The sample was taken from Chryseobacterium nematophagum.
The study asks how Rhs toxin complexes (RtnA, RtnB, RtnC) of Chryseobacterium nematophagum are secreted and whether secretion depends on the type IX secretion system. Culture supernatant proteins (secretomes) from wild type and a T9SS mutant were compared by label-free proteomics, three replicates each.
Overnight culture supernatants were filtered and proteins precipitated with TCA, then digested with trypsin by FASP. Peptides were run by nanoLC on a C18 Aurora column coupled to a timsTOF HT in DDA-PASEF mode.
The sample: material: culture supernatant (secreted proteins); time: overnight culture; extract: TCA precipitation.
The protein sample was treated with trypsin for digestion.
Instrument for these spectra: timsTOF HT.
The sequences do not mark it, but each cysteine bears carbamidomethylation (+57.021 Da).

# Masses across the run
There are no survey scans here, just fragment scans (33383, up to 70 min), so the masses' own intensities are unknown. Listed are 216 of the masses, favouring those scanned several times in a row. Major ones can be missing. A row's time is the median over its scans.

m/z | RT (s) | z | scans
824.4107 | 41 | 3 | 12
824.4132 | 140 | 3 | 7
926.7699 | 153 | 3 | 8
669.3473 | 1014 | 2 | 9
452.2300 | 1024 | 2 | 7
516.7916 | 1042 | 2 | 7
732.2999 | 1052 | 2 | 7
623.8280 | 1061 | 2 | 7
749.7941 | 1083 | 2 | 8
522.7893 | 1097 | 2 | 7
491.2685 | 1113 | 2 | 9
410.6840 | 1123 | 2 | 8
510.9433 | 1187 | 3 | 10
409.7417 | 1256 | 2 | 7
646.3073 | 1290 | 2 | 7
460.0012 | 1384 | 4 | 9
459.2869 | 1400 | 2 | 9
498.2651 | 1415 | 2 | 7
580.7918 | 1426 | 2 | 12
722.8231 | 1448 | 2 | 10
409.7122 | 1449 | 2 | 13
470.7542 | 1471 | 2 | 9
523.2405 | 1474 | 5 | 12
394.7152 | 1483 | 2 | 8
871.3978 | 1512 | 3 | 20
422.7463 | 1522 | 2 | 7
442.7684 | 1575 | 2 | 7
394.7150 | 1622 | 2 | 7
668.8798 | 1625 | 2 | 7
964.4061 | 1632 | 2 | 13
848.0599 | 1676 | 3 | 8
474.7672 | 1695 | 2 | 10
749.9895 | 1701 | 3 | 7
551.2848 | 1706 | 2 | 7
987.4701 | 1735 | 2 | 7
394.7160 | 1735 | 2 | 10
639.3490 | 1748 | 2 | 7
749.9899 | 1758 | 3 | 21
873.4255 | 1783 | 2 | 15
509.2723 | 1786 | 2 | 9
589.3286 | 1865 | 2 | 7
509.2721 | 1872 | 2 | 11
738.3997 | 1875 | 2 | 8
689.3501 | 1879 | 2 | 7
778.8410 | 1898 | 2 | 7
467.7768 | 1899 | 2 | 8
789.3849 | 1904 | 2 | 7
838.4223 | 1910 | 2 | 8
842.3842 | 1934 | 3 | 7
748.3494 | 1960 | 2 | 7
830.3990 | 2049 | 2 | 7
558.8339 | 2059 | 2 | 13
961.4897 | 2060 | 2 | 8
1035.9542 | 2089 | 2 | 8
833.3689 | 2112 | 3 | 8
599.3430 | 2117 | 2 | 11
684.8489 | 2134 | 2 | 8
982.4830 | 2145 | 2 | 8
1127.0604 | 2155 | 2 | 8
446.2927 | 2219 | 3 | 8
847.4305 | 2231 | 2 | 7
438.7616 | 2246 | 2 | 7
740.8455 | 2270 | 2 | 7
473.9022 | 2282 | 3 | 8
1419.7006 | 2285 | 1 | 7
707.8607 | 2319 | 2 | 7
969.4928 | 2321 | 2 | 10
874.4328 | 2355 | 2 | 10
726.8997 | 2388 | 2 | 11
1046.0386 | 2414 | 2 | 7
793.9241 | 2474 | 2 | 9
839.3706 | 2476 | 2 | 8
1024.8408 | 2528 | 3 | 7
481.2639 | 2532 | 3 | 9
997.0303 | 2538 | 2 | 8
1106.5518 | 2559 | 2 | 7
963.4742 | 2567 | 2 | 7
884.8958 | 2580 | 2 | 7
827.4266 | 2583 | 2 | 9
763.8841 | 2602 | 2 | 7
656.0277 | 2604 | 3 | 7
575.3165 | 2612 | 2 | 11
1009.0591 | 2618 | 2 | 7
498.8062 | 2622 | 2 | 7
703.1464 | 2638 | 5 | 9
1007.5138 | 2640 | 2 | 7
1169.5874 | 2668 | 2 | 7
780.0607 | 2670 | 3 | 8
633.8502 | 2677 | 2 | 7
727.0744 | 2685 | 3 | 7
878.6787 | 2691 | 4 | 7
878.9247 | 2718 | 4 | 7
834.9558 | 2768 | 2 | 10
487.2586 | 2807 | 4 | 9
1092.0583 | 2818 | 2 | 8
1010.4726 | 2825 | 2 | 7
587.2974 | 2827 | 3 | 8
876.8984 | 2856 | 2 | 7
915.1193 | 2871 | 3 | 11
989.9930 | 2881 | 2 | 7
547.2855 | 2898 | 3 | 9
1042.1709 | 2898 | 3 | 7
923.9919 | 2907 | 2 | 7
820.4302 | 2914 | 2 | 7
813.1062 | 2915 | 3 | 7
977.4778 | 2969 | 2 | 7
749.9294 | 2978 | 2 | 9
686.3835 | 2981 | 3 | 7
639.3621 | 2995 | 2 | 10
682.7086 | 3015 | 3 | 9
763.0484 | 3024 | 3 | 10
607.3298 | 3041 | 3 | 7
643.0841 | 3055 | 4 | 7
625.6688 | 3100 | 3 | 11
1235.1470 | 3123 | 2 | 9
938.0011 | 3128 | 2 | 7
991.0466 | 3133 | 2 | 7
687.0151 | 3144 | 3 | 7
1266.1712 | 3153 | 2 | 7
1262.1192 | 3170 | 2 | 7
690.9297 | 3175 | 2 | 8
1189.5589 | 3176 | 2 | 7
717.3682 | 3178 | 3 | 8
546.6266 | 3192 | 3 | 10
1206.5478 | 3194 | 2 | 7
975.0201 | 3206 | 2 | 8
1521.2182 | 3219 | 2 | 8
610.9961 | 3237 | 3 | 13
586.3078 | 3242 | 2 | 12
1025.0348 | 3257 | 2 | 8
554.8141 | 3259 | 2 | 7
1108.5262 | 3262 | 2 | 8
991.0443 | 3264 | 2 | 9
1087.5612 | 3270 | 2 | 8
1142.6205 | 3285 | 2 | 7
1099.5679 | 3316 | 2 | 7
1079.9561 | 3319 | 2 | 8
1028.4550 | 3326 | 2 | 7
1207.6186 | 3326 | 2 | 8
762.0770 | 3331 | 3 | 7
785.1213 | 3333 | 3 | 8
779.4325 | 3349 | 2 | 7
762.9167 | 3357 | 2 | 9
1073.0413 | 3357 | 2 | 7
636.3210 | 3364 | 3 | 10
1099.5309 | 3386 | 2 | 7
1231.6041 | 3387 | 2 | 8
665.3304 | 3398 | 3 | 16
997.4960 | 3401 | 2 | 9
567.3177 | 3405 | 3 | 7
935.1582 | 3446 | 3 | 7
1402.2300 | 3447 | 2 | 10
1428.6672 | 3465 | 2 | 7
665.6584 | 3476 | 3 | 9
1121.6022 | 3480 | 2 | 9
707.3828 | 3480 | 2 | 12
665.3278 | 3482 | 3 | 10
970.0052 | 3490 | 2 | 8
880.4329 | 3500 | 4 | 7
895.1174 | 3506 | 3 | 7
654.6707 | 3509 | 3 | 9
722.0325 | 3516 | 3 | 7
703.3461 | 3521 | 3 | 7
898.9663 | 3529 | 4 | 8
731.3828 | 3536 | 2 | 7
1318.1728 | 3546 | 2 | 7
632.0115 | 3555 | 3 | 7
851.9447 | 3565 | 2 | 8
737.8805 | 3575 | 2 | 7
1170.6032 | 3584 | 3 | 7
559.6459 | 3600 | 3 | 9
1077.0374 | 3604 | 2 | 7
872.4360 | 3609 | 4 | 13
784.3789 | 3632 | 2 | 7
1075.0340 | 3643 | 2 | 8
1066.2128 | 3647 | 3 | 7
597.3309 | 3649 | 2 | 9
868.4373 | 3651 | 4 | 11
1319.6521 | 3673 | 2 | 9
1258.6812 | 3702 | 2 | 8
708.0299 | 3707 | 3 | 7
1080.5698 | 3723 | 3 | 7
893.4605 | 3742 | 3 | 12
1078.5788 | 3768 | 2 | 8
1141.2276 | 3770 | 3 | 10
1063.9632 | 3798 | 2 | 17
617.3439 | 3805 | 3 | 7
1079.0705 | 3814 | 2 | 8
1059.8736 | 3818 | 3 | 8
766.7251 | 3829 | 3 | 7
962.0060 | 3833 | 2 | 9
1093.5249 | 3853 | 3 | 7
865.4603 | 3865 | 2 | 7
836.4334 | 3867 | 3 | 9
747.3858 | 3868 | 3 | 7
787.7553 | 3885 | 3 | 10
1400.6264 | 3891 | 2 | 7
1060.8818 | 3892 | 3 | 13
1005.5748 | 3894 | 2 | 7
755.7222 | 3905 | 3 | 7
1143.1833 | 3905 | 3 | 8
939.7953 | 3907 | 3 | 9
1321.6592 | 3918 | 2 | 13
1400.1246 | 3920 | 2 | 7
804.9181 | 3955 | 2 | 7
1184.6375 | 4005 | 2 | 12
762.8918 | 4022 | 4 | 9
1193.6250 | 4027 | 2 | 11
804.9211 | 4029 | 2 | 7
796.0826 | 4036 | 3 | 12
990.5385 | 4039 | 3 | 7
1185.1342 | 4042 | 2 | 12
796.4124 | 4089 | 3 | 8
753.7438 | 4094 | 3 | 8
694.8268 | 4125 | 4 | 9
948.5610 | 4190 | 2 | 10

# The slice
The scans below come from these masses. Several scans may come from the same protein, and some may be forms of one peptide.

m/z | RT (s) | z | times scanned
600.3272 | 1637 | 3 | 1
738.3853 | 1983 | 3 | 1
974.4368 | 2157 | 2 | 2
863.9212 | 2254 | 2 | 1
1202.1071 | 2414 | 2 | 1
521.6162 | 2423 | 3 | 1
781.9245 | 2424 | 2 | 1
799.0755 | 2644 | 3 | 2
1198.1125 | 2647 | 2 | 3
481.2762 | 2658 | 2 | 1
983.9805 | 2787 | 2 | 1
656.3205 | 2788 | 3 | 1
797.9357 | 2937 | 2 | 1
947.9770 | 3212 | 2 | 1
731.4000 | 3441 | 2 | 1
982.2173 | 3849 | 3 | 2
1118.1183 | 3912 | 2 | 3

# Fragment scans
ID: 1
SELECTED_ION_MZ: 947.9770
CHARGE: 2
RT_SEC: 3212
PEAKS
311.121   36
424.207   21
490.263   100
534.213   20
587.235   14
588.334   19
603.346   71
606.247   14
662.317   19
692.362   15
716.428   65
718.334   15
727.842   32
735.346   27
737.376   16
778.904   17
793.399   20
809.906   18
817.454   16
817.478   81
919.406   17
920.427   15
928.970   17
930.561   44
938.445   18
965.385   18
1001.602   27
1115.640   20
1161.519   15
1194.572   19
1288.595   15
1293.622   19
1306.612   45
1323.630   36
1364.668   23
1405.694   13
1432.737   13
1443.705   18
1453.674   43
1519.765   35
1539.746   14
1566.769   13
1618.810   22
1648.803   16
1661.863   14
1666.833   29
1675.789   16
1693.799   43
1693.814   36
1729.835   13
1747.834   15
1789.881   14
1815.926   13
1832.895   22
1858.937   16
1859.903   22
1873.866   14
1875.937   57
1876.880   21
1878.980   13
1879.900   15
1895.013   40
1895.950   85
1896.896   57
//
Best hit: DLFSDDSNALTLINQTK
P(correct): 0.99
Interpreted peaks: y4+ at 490.263, y7+ at 817.478, y5+ at 603.346, y6+ at 716.428, y8+ at 930.561, y14+ at 1519.765, y15+ at 1666.833, y9+ at 1001.602, y10+ at 1115.640, b9+ at 965.385, y15-H2O+ at 1648.803, b11-H2O+ at 1161.519, b13+ at 1405.694, y13+ at 1432.737

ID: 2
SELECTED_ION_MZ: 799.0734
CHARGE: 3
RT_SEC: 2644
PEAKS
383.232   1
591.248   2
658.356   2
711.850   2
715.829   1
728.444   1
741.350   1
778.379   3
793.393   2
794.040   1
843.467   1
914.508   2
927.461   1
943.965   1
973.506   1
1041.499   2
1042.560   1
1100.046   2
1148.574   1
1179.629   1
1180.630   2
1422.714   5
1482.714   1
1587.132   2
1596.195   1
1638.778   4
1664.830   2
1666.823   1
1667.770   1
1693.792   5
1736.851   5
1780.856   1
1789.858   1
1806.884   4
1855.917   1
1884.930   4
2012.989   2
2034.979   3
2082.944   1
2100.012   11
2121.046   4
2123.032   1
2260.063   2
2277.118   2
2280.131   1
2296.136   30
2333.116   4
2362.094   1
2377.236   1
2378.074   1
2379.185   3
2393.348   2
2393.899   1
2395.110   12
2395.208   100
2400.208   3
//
Best hit: VPVSQFVTDAGDHQADILNNVR
P(correct): 0.99
Interpreted peaks: precursor+ at 2395.208, y21+ at 2296.136, y19+ at 2100.012, y13+ at 1422.714, y15+ at 1638.778, y17+ at 1884.930, y18+ at 2012.989, precursor-NH3+++ at 793.393, y13++ at 711.850, b6+ at 658.356, y8+ at 914.508, y20++ at 1100.046, y19-H2O++ at 1041.499, y10+ iso1 at 1180.630, y10+ at 1179.629, y6+ at 728.444, y21++ at 1148.574, b14++ at 741.350, y7+ at 843.467, b9+ at 973.506, b4+ at 383.232, b17+ at 1780.856, y9+ at 1042.560, b16+ at 1667.770

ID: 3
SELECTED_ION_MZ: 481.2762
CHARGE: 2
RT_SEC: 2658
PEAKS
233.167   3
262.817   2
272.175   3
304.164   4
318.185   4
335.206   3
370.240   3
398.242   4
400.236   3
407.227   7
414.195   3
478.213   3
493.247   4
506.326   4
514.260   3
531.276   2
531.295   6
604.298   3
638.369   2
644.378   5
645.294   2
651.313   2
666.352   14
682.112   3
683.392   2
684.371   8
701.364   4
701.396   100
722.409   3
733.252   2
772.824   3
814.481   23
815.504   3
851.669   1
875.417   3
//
Best hit: FLGLNLER
P(correct): 0.99
Interpreted peaks: y6+ at 701.396, y7+ at 814.481, y6-NH3+ at 684.371, y4+ at 531.295, y5+ at 644.378, y2+ at 304.164, b3+ at 318.185, int LGLN at 398.242, y4-NH3+ at 514.260, a2+ at 233.167, y6-H2O+ at 683.392

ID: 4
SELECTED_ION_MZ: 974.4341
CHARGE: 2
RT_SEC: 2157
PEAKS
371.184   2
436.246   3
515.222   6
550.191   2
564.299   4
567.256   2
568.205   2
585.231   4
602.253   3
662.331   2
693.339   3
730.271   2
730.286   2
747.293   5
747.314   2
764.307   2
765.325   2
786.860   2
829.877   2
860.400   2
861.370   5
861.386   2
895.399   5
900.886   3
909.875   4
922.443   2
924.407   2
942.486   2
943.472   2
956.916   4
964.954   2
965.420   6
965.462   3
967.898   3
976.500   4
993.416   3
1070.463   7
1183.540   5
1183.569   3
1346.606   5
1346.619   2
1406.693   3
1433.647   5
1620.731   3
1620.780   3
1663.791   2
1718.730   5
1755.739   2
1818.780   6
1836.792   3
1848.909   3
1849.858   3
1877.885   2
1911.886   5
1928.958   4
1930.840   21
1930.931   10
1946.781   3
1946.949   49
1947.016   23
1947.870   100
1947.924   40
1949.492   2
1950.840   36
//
Best hit: GTNNQSYIDDFEQTTSK
P(correct): 0.99
Interpreted peaks: precursor+ at 1947.870, y9+ at 1070.463, precursor-H2O++ at 965.420, b5+ at 515.222, y10+ at 1183.540, y15++ at 895.399, y12+ at 1433.647, y11+ at 1346.606, b8-NH3+ at 861.370, b6-NH3+ at 585.231, y5+ at 564.299, y6+ at 693.339, b9+ at 993.416, b6+ at 602.253, y4+ at 436.246, b7+ at 765.325, b8-H2O+ at 860.400, b7-H2O+ at 747.314, y14-NH3++ at 829.877

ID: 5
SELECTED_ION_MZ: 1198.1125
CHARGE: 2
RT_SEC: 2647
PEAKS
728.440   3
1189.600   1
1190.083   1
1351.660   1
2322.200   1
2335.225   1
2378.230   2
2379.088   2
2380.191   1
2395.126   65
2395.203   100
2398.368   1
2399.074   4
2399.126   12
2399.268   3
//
Best hit: VPVSQFVTDAGDHQADILNNVR
P(correct): 0.60
Interpreted peaks: precursor+ at 2395.203, y6+ at 728.440, precursor-NH3++ at 1189.600, y12+ at 1351.660

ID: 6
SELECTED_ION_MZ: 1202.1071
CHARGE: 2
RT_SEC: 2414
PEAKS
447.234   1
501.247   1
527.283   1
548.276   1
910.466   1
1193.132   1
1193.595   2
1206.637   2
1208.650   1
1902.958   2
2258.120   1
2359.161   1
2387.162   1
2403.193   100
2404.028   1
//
Best hit: IYSHPQALAQSFHFLDTHYK
P(correct): 0.60
Interpreted peaks: precursor+ at 2403.193, y16+ at 1902.958, precursor-NH3++ at 1193.595, y4+ at 548.276, b4+ at 501.247, b8+ at 910.466, y3+ at 447.234

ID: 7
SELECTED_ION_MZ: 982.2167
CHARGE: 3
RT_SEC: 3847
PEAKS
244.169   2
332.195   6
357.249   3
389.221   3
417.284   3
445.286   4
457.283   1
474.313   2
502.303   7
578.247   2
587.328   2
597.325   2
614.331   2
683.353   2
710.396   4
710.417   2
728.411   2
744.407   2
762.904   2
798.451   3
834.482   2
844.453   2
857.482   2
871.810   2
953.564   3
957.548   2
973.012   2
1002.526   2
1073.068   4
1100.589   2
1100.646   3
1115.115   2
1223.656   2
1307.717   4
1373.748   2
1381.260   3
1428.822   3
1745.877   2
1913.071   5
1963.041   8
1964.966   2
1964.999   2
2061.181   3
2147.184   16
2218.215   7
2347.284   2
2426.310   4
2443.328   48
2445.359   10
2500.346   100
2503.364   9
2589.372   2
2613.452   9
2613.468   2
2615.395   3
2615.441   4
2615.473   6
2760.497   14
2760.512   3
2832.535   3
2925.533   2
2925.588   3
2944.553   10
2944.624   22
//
Best hit: IAFLGPQASFTQLAASQLFPKEELIPK
P(correct): 0.99
Interpreted peaks: y23+ at 2500.346, y22+ at 2443.328, precursor+ at 2944.624, y19+ at 2147.184, y25+ at 2760.497, y24+ at 2613.452, y20+ at 2218.215, b5+ at 502.303, b3+ at 332.195, y17+ at 1913.071, y22-NH3+ at 2426.310, b4+ at 445.286, b7-NH3+ at 710.396, y8+ at 953.564, b8+ at 798.451, y12+ at 1428.822, y9+ at 1100.646, y3+ at 357.249, int QLF at 389.221, a4+ at 417.284, y2+ at 244.169, y6+ at 728.411, y6-H2O+ at 710.417, int PKEEL at 597.325, y24+++ at 871.810, b21-NH3++ at 1100.589

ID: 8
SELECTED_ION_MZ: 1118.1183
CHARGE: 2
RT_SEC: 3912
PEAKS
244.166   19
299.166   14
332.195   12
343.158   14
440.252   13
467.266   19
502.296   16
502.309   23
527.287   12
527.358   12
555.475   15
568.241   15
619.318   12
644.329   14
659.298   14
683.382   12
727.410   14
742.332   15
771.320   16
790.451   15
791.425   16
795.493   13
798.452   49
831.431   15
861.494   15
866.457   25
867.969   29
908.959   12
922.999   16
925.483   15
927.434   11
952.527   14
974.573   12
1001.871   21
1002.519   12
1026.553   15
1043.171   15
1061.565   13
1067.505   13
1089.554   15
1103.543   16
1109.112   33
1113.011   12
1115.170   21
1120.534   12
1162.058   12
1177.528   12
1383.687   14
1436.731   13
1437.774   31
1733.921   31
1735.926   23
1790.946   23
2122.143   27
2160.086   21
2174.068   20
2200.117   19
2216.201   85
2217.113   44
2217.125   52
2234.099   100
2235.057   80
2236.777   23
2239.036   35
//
Against scan 7, this peptide measures about 709.41 Da lighter. Shared peaks include that scan's b3+, b5+, b8+ and y2+. Moved by the same mass: that scan's y19+ to 1437.774 (y13+ here), y22+ to 1733.921 (y16+ here), y23+ to 1790.946 (y17+ here).
Best hit: IAFLGPQASFTQLAASQLFPK
P(correct): 0.99
Interpreted peaks: b8+ at 798.452, precursor-H2O++ at 1109.112, y13+ at 1437.774, y16+ at 1733.921, y20+ at 2122.143, y17+ at 1790.946, b5+ at 502.309, y2+ at 244.166, y7+ at 790.451, y8+ at 861.494, b7+ at 727.410, y18++ at 952.527, y20++ at 1061.565, y9+ at 974.573, b3+ at 332.195

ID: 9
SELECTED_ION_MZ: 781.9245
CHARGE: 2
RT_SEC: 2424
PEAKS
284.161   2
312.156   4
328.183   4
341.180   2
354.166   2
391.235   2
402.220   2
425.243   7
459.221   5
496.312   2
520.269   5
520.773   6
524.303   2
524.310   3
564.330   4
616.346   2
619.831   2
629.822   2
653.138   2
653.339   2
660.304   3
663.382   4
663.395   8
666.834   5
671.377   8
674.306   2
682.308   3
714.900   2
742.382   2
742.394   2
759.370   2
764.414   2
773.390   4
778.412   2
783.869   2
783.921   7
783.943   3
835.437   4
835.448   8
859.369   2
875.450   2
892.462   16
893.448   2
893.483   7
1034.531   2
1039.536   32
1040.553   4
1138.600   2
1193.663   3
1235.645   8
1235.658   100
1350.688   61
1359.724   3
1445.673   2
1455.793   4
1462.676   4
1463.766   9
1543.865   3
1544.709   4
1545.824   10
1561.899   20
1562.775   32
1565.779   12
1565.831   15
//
Best hit: VLDPVFGGDVNFKR
P(correct): 0.99
Interpreted peaks: y11+ at 1235.658, y12+ at 1350.688, y9+ at 1039.536, y8+ at 892.462, y13+ at 1463.766, y5+ at 663.395, b6+ at 671.377, b4+ at 425.243, y9++ iso1 at 520.773, y9++ at 520.269, y12-H2O++ at 666.834, int DPV at 312.156, b3+ at 328.183, y7+ at 835.437, y4+ at 564.330, b5+ at 524.310, y6+ at 778.412, y8-NH3+ at 875.450, y10+ at 1138.600, a5+ at 496.312

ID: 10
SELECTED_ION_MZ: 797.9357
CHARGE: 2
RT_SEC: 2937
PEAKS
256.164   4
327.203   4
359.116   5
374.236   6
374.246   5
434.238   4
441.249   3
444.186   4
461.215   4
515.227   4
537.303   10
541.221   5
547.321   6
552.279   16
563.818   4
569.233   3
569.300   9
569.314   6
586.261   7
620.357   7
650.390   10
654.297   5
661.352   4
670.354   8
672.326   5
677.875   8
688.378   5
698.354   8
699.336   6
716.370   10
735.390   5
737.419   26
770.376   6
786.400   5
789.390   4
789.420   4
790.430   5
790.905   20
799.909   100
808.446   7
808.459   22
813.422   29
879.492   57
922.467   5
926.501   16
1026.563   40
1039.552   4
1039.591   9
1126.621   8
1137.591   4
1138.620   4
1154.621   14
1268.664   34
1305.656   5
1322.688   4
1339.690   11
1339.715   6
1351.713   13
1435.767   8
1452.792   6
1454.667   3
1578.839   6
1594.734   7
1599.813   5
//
Best hit: AAIANQFAASLYNLK
P(correct): 0.99
Interpreted peaks: y8+ at 879.492, y9+ at 1026.563, y11+ at 1268.664, y6+ at 737.419, y7+ at 808.459, b6-NH3+ at 552.279, y10+ at 1154.621, y12+ at 1339.690, y4+ at 537.303, y5+ at 650.390, b7+ at 716.370, b6+ at 569.300, y13-NH3+ at 1435.767, y12++ at 670.354, b7-H2O+ at 698.354, y13+ at 1452.792, b7-NH3+ at 699.336, b8-NH3+ at 770.376, y3+ at 374.236, a7+ at 688.378, b3+ at 256.164, y10-NH3+ at 1137.591, b4+ at 327.203, y12-H2O++ at 661.352, y12-NH3+ at 1322.688, precursor-NH3++ at 789.420, int ANQF at 461.215, b5+ at 441.249

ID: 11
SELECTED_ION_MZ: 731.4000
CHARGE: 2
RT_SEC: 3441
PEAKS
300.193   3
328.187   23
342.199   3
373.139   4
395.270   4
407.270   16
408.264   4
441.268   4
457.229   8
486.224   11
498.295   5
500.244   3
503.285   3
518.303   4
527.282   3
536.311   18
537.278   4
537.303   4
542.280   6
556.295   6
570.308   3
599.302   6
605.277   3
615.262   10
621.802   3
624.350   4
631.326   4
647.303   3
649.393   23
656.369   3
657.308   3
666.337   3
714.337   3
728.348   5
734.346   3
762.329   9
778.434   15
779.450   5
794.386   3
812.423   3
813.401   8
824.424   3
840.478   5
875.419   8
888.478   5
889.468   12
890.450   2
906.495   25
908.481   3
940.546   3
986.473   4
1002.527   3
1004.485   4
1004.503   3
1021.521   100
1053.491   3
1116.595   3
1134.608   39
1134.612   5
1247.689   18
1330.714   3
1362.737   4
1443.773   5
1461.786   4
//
Best hit: not identified

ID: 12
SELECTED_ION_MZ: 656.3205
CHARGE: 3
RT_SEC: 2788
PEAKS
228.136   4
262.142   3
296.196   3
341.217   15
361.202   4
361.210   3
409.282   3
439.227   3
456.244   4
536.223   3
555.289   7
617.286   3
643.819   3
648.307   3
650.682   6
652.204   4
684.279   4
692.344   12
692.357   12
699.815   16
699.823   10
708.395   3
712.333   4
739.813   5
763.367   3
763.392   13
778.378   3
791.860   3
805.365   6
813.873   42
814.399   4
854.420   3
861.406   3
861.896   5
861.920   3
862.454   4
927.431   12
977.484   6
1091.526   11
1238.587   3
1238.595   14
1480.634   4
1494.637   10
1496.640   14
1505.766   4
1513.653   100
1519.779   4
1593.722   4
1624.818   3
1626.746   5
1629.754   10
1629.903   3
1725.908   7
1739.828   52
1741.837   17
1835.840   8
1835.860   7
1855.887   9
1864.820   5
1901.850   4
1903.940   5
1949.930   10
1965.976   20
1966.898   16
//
Best hit: INILDCFNDVAHGHVDK
P(correct): 0.99
Interpreted peaks: y13+ at 1513.653, y15+ at 1739.828, y14++ at 813.873, y12++ at 699.815, b3+ at 341.217, y13-NH3+ at 1496.640, y11+ at 1238.595, y7+ at 763.392, y16++ at 927.431, y6+ at 692.344, y10+ at 1091.526, y16-H2O+ at 1835.840, y5+ at 555.289, y14-NH3++ at 805.365, y9+ at 977.484, y14+ at 1626.746, y15-NH3++ at 861.896, int NILD at 456.244, b2+ at 228.136, y8+ at 862.454, b6-NH3+ at 712.333, y15-H2O++ at 861.406, y2+ at 262.142, int LDCF at 536.223, y3+ at 361.210

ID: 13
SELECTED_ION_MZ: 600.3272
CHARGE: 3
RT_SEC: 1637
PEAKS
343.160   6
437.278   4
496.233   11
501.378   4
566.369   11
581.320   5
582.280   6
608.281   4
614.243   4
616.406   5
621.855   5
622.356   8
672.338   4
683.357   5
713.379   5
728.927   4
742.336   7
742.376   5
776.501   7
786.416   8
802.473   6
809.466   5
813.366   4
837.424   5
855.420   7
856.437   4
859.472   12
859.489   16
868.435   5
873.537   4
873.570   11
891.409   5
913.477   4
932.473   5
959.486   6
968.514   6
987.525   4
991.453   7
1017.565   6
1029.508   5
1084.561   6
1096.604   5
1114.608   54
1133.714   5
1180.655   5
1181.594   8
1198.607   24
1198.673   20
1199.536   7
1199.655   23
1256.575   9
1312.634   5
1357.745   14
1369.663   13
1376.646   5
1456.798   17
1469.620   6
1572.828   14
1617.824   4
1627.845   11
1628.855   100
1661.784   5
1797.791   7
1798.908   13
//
Best hit: GLGDVDKPSAGGEDKIIK
P(correct): 0.99
Interpreted peaks: y16+ at 1628.855, y11+ at 1114.608, y14+ at 1456.798, y8+ at 859.489, y13+ at 1357.745, y15++ at 786.416, y10+ at 1017.565, b4+ at 343.160, y7+ at 802.473, y11-H2O+ at 1096.604, y17+++ at 581.320, y5+ at 616.406, y12++ at 621.855, y4+ at 501.378

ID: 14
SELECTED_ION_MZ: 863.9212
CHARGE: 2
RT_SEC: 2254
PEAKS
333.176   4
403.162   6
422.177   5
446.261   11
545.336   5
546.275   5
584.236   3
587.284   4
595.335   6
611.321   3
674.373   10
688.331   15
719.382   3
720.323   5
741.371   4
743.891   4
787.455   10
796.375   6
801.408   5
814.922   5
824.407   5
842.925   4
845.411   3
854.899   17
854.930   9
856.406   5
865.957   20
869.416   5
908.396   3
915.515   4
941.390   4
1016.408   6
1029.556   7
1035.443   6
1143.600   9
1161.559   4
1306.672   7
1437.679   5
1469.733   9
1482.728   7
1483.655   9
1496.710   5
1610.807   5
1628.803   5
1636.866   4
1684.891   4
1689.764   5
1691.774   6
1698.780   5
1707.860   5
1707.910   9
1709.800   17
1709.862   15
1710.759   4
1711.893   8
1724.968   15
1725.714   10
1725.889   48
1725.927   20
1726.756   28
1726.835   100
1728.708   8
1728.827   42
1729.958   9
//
Best hit: EQYYNNQLEVLGEK
P(correct): 0.99
Interpreted peaks: precursor+ at 1726.835, y4+ at 446.261, y6+ at 674.373, y7+ at 787.455, y12+ at 1469.733, y10+ at 1143.600, y9+ at 1029.556, y11+ at 1306.672, b8-H2O+ at 1035.443, b3-H2O+ at 403.162, y5+ at 545.336, y3+ at 333.176, y8+ at 915.515, b4+ at 584.236

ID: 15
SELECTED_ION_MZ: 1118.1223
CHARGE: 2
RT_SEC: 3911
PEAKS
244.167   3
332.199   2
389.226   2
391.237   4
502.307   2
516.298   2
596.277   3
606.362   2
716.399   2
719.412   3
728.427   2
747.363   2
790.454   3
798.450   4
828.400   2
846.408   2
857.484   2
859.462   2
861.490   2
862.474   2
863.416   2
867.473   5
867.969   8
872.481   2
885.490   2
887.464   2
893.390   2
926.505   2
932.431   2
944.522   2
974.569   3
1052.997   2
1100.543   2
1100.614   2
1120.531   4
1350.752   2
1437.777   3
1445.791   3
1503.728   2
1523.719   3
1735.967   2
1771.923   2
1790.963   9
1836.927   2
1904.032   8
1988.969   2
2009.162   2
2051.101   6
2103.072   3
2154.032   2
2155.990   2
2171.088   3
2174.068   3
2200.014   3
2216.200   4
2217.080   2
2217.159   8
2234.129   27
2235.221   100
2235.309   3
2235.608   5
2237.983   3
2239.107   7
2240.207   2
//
The same precursor as scan 8 and at about the same time. Recurring here: that scan's b5+, b8+, y2+, y7+, y8+, y9+, y13+ and y17+.
Best hit: IAFLGPQASFTQLAASQLFPK
P(correct): 0.99
Interpreted peaks: precursor+ at 2235.221, y17+ at 1790.963, y18+ at 1904.032, y16++ iso1 at 867.969, y19+ at 2051.101, y16++ at 867.473, b8+ at 798.450, y3+ at 391.237, y6+ at 719.412, y13+ at 1437.777, y7+ at 790.454, y2+ at 244.167, b14+ at 1445.791, y9+ at 974.569, b5+ at 502.307, y8+ at 861.490, b9+ at 885.490, y12+ at 1350.752, b3+ at 332.199, y17-NH3++ at 887.464

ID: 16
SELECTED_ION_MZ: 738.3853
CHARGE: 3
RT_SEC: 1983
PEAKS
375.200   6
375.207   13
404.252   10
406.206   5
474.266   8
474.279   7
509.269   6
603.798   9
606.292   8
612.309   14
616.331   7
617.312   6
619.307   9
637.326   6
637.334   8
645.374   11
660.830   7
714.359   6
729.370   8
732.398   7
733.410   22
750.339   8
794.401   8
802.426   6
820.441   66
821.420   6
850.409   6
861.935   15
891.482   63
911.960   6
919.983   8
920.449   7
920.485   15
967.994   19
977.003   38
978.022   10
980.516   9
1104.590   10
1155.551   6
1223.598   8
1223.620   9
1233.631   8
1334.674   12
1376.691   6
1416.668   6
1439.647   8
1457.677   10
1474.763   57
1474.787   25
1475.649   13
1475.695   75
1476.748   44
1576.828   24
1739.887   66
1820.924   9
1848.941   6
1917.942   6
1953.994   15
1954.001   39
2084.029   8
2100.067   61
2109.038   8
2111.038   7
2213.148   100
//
Best hit: LFNVYNKTENVASSELKEK
P(correct): 0.99
Interpreted peaks: precursor+ at 2213.148, y7+ at 820.441, y15+ at 1739.887, y8+ at 891.482, y18+ at 2100.067, y17++ at 977.003, y14+ at 1576.828, y6+ at 733.410, y17-H2O++ at 967.994, y16++ iso1 at 920.485, y15-NH3++ at 861.935, b10++ at 612.309, y12+ at 1334.674, y3+ at 404.252, y10+ at 1104.590, b8+ at 980.516, b10-NH3++ at 603.798, y16-H2O+ at 1820.924, y16++ at 919.983, b5+ at 637.334, b4+ at 474.266, y11+ at 1233.631, b10+ at 1223.598, y7-H2O+ at 802.426, b3+ at 375.200, b12-NH3+ at 1376.691, y11++ at 617.312, int YNK at 406.206

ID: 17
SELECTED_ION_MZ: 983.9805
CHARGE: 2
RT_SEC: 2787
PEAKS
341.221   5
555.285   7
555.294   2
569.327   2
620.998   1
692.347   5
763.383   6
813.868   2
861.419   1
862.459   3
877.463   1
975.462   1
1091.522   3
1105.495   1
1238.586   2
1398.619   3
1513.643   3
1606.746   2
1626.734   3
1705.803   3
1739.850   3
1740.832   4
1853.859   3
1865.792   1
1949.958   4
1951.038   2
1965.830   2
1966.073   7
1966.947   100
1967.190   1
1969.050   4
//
Same neutral mass as scan 12, at another charge and at about the same time. Shared peaks include scan 12's y6+, y7+, y8+, y10+, y11+, y13+, y14+ and y14++.
Best hit: INILDCFNDVAHGHVDK
P(correct): 0.99
Interpreted peaks: precursor+ at 1966.947, y5+ at 555.285, y7+ at 763.383, b3+ at 341.221, y6+ at 692.347, y12+ at 1398.619, y14+ at 1626.734, y16+ at 1853.859, y8+ at 862.459, y10+ at 1091.522, b15+ at 1705.803, y13+ at 1513.643, b5+ at 569.327, b14+ at 1606.746, y11+ at 1238.586, y14++ at 813.868, precursor-NH3++ at 975.462, b9+ at 1105.495

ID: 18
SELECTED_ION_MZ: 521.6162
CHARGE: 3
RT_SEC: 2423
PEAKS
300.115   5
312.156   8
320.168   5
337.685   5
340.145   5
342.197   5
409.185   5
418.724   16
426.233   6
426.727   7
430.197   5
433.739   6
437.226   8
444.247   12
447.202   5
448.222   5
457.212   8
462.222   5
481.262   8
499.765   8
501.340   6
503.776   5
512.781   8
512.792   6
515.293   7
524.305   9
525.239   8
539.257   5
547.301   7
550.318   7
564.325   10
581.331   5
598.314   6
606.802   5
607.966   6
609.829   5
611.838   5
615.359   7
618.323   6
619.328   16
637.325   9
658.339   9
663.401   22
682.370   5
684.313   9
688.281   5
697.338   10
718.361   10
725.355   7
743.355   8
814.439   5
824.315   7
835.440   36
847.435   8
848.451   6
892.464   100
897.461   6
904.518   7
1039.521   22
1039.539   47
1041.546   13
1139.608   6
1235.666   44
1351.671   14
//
Same neutral mass as scan 9, at another charge and at about the same time. The peaks in common include scan 9's b5+, y4+, y5+, y7+, y8+, y9+ and y11+.
Best hit: VLDPVFGGDVNFKR
P(correct): 0.90
Interpreted peaks: y8+ at 892.464, y9+ at 1039.539, y11+ at 1235.666, y7+ at 835.440, y5+ at 663.401, y4+ at 564.325, b5+ at 524.305, int DPV at 312.156, y4-NH3+ at 547.301, y11++ at 618.323, y11-NH3++ at 609.829

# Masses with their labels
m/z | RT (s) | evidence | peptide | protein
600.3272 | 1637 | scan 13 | GLGDVDKPSAGGEDKIIK | sprA
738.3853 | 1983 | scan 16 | LFNVYNKTENVASSELKEK | PorT family protein (A0A3M7LB56)
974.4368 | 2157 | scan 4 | GTNNQSYIDDFEQTTSK | sprA
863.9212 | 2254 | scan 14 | EQYYNNQLEVLGEK | Bifunctional chorismate mutase/prephenate dehydratase (A0A3M7LE03)
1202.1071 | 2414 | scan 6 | IYSHPQALAQSFHFLDTHYK (uncertain) | Bifunctional chorismate mutase/prephenate dehydratase (A0A3M7LE03), if the peptide is right
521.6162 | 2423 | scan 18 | VLDPVFGGDVNFKR | sprA
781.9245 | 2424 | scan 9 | VLDPVFGGDVNFKR | sprA
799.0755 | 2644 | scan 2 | VPVSQFVTDAGDHQADILNNVR | sprA
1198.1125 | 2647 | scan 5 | VPVSQFVTDAGDHQADILNNVR (uncertain) | sprA, if the peptide is right
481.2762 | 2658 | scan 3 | FLGLNLER | sprA
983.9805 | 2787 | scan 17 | INILDCFNDVAHGHVDK | Bifunctional chorismate mutase/prephenate dehydratase (A0A3M7LE03)
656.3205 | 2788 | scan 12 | INILDCFNDVAHGHVDK | Bifunctional chorismate mutase/prephenate dehydratase (A0A3M7LE03)
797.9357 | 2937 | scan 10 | AAIANQFAASLYNLK | Bifunctional chorismate mutase/prephenate dehydratase (A0A3M7LE03)
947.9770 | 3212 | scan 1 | DLFSDDSNALTLINQTK | PorT family protein (A0A3M7LB56)
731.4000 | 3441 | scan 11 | unassigned | -
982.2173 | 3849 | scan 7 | IAFLGPQASFTQLAASQLFPKEELIPK | Bifunctional chorismate mutase/prephenate dehydratase (A0A3M7LE03)
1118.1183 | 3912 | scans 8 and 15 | IAFLGPQASFTQLAASQLFPK | Bifunctional chorismate mutase/prephenate dehydratase (A0A3M7LE03)

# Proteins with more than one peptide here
- Scans 1 and 16: 2 peptides of PorT family protein (D1632_06455, A0A3M7LB56). These scans cover residues 171-187 and 196-214 of its 406 residues.
- Scans 2, 3, 4, 9, 13 and 18: 5 peptides of Cell surface protein SprA (sprA, A0A3M7LCK4). These scans cover residues 221-238, 716-723, 806-822, 1186-1207 and 1431-1444 of its 2360 residues. Scan 5 may belong here too.
- Scans 7, 8, 10, 12, 14, 15 and 17: 5 peptides of Bifunctional chorismate mutase/prephenate dehydratase (D1632_09090, A0A3M7LE03). These scans cover residues 3-46, 145-159 and 183-196 of its 282 residues. Scan 6 may belong here too.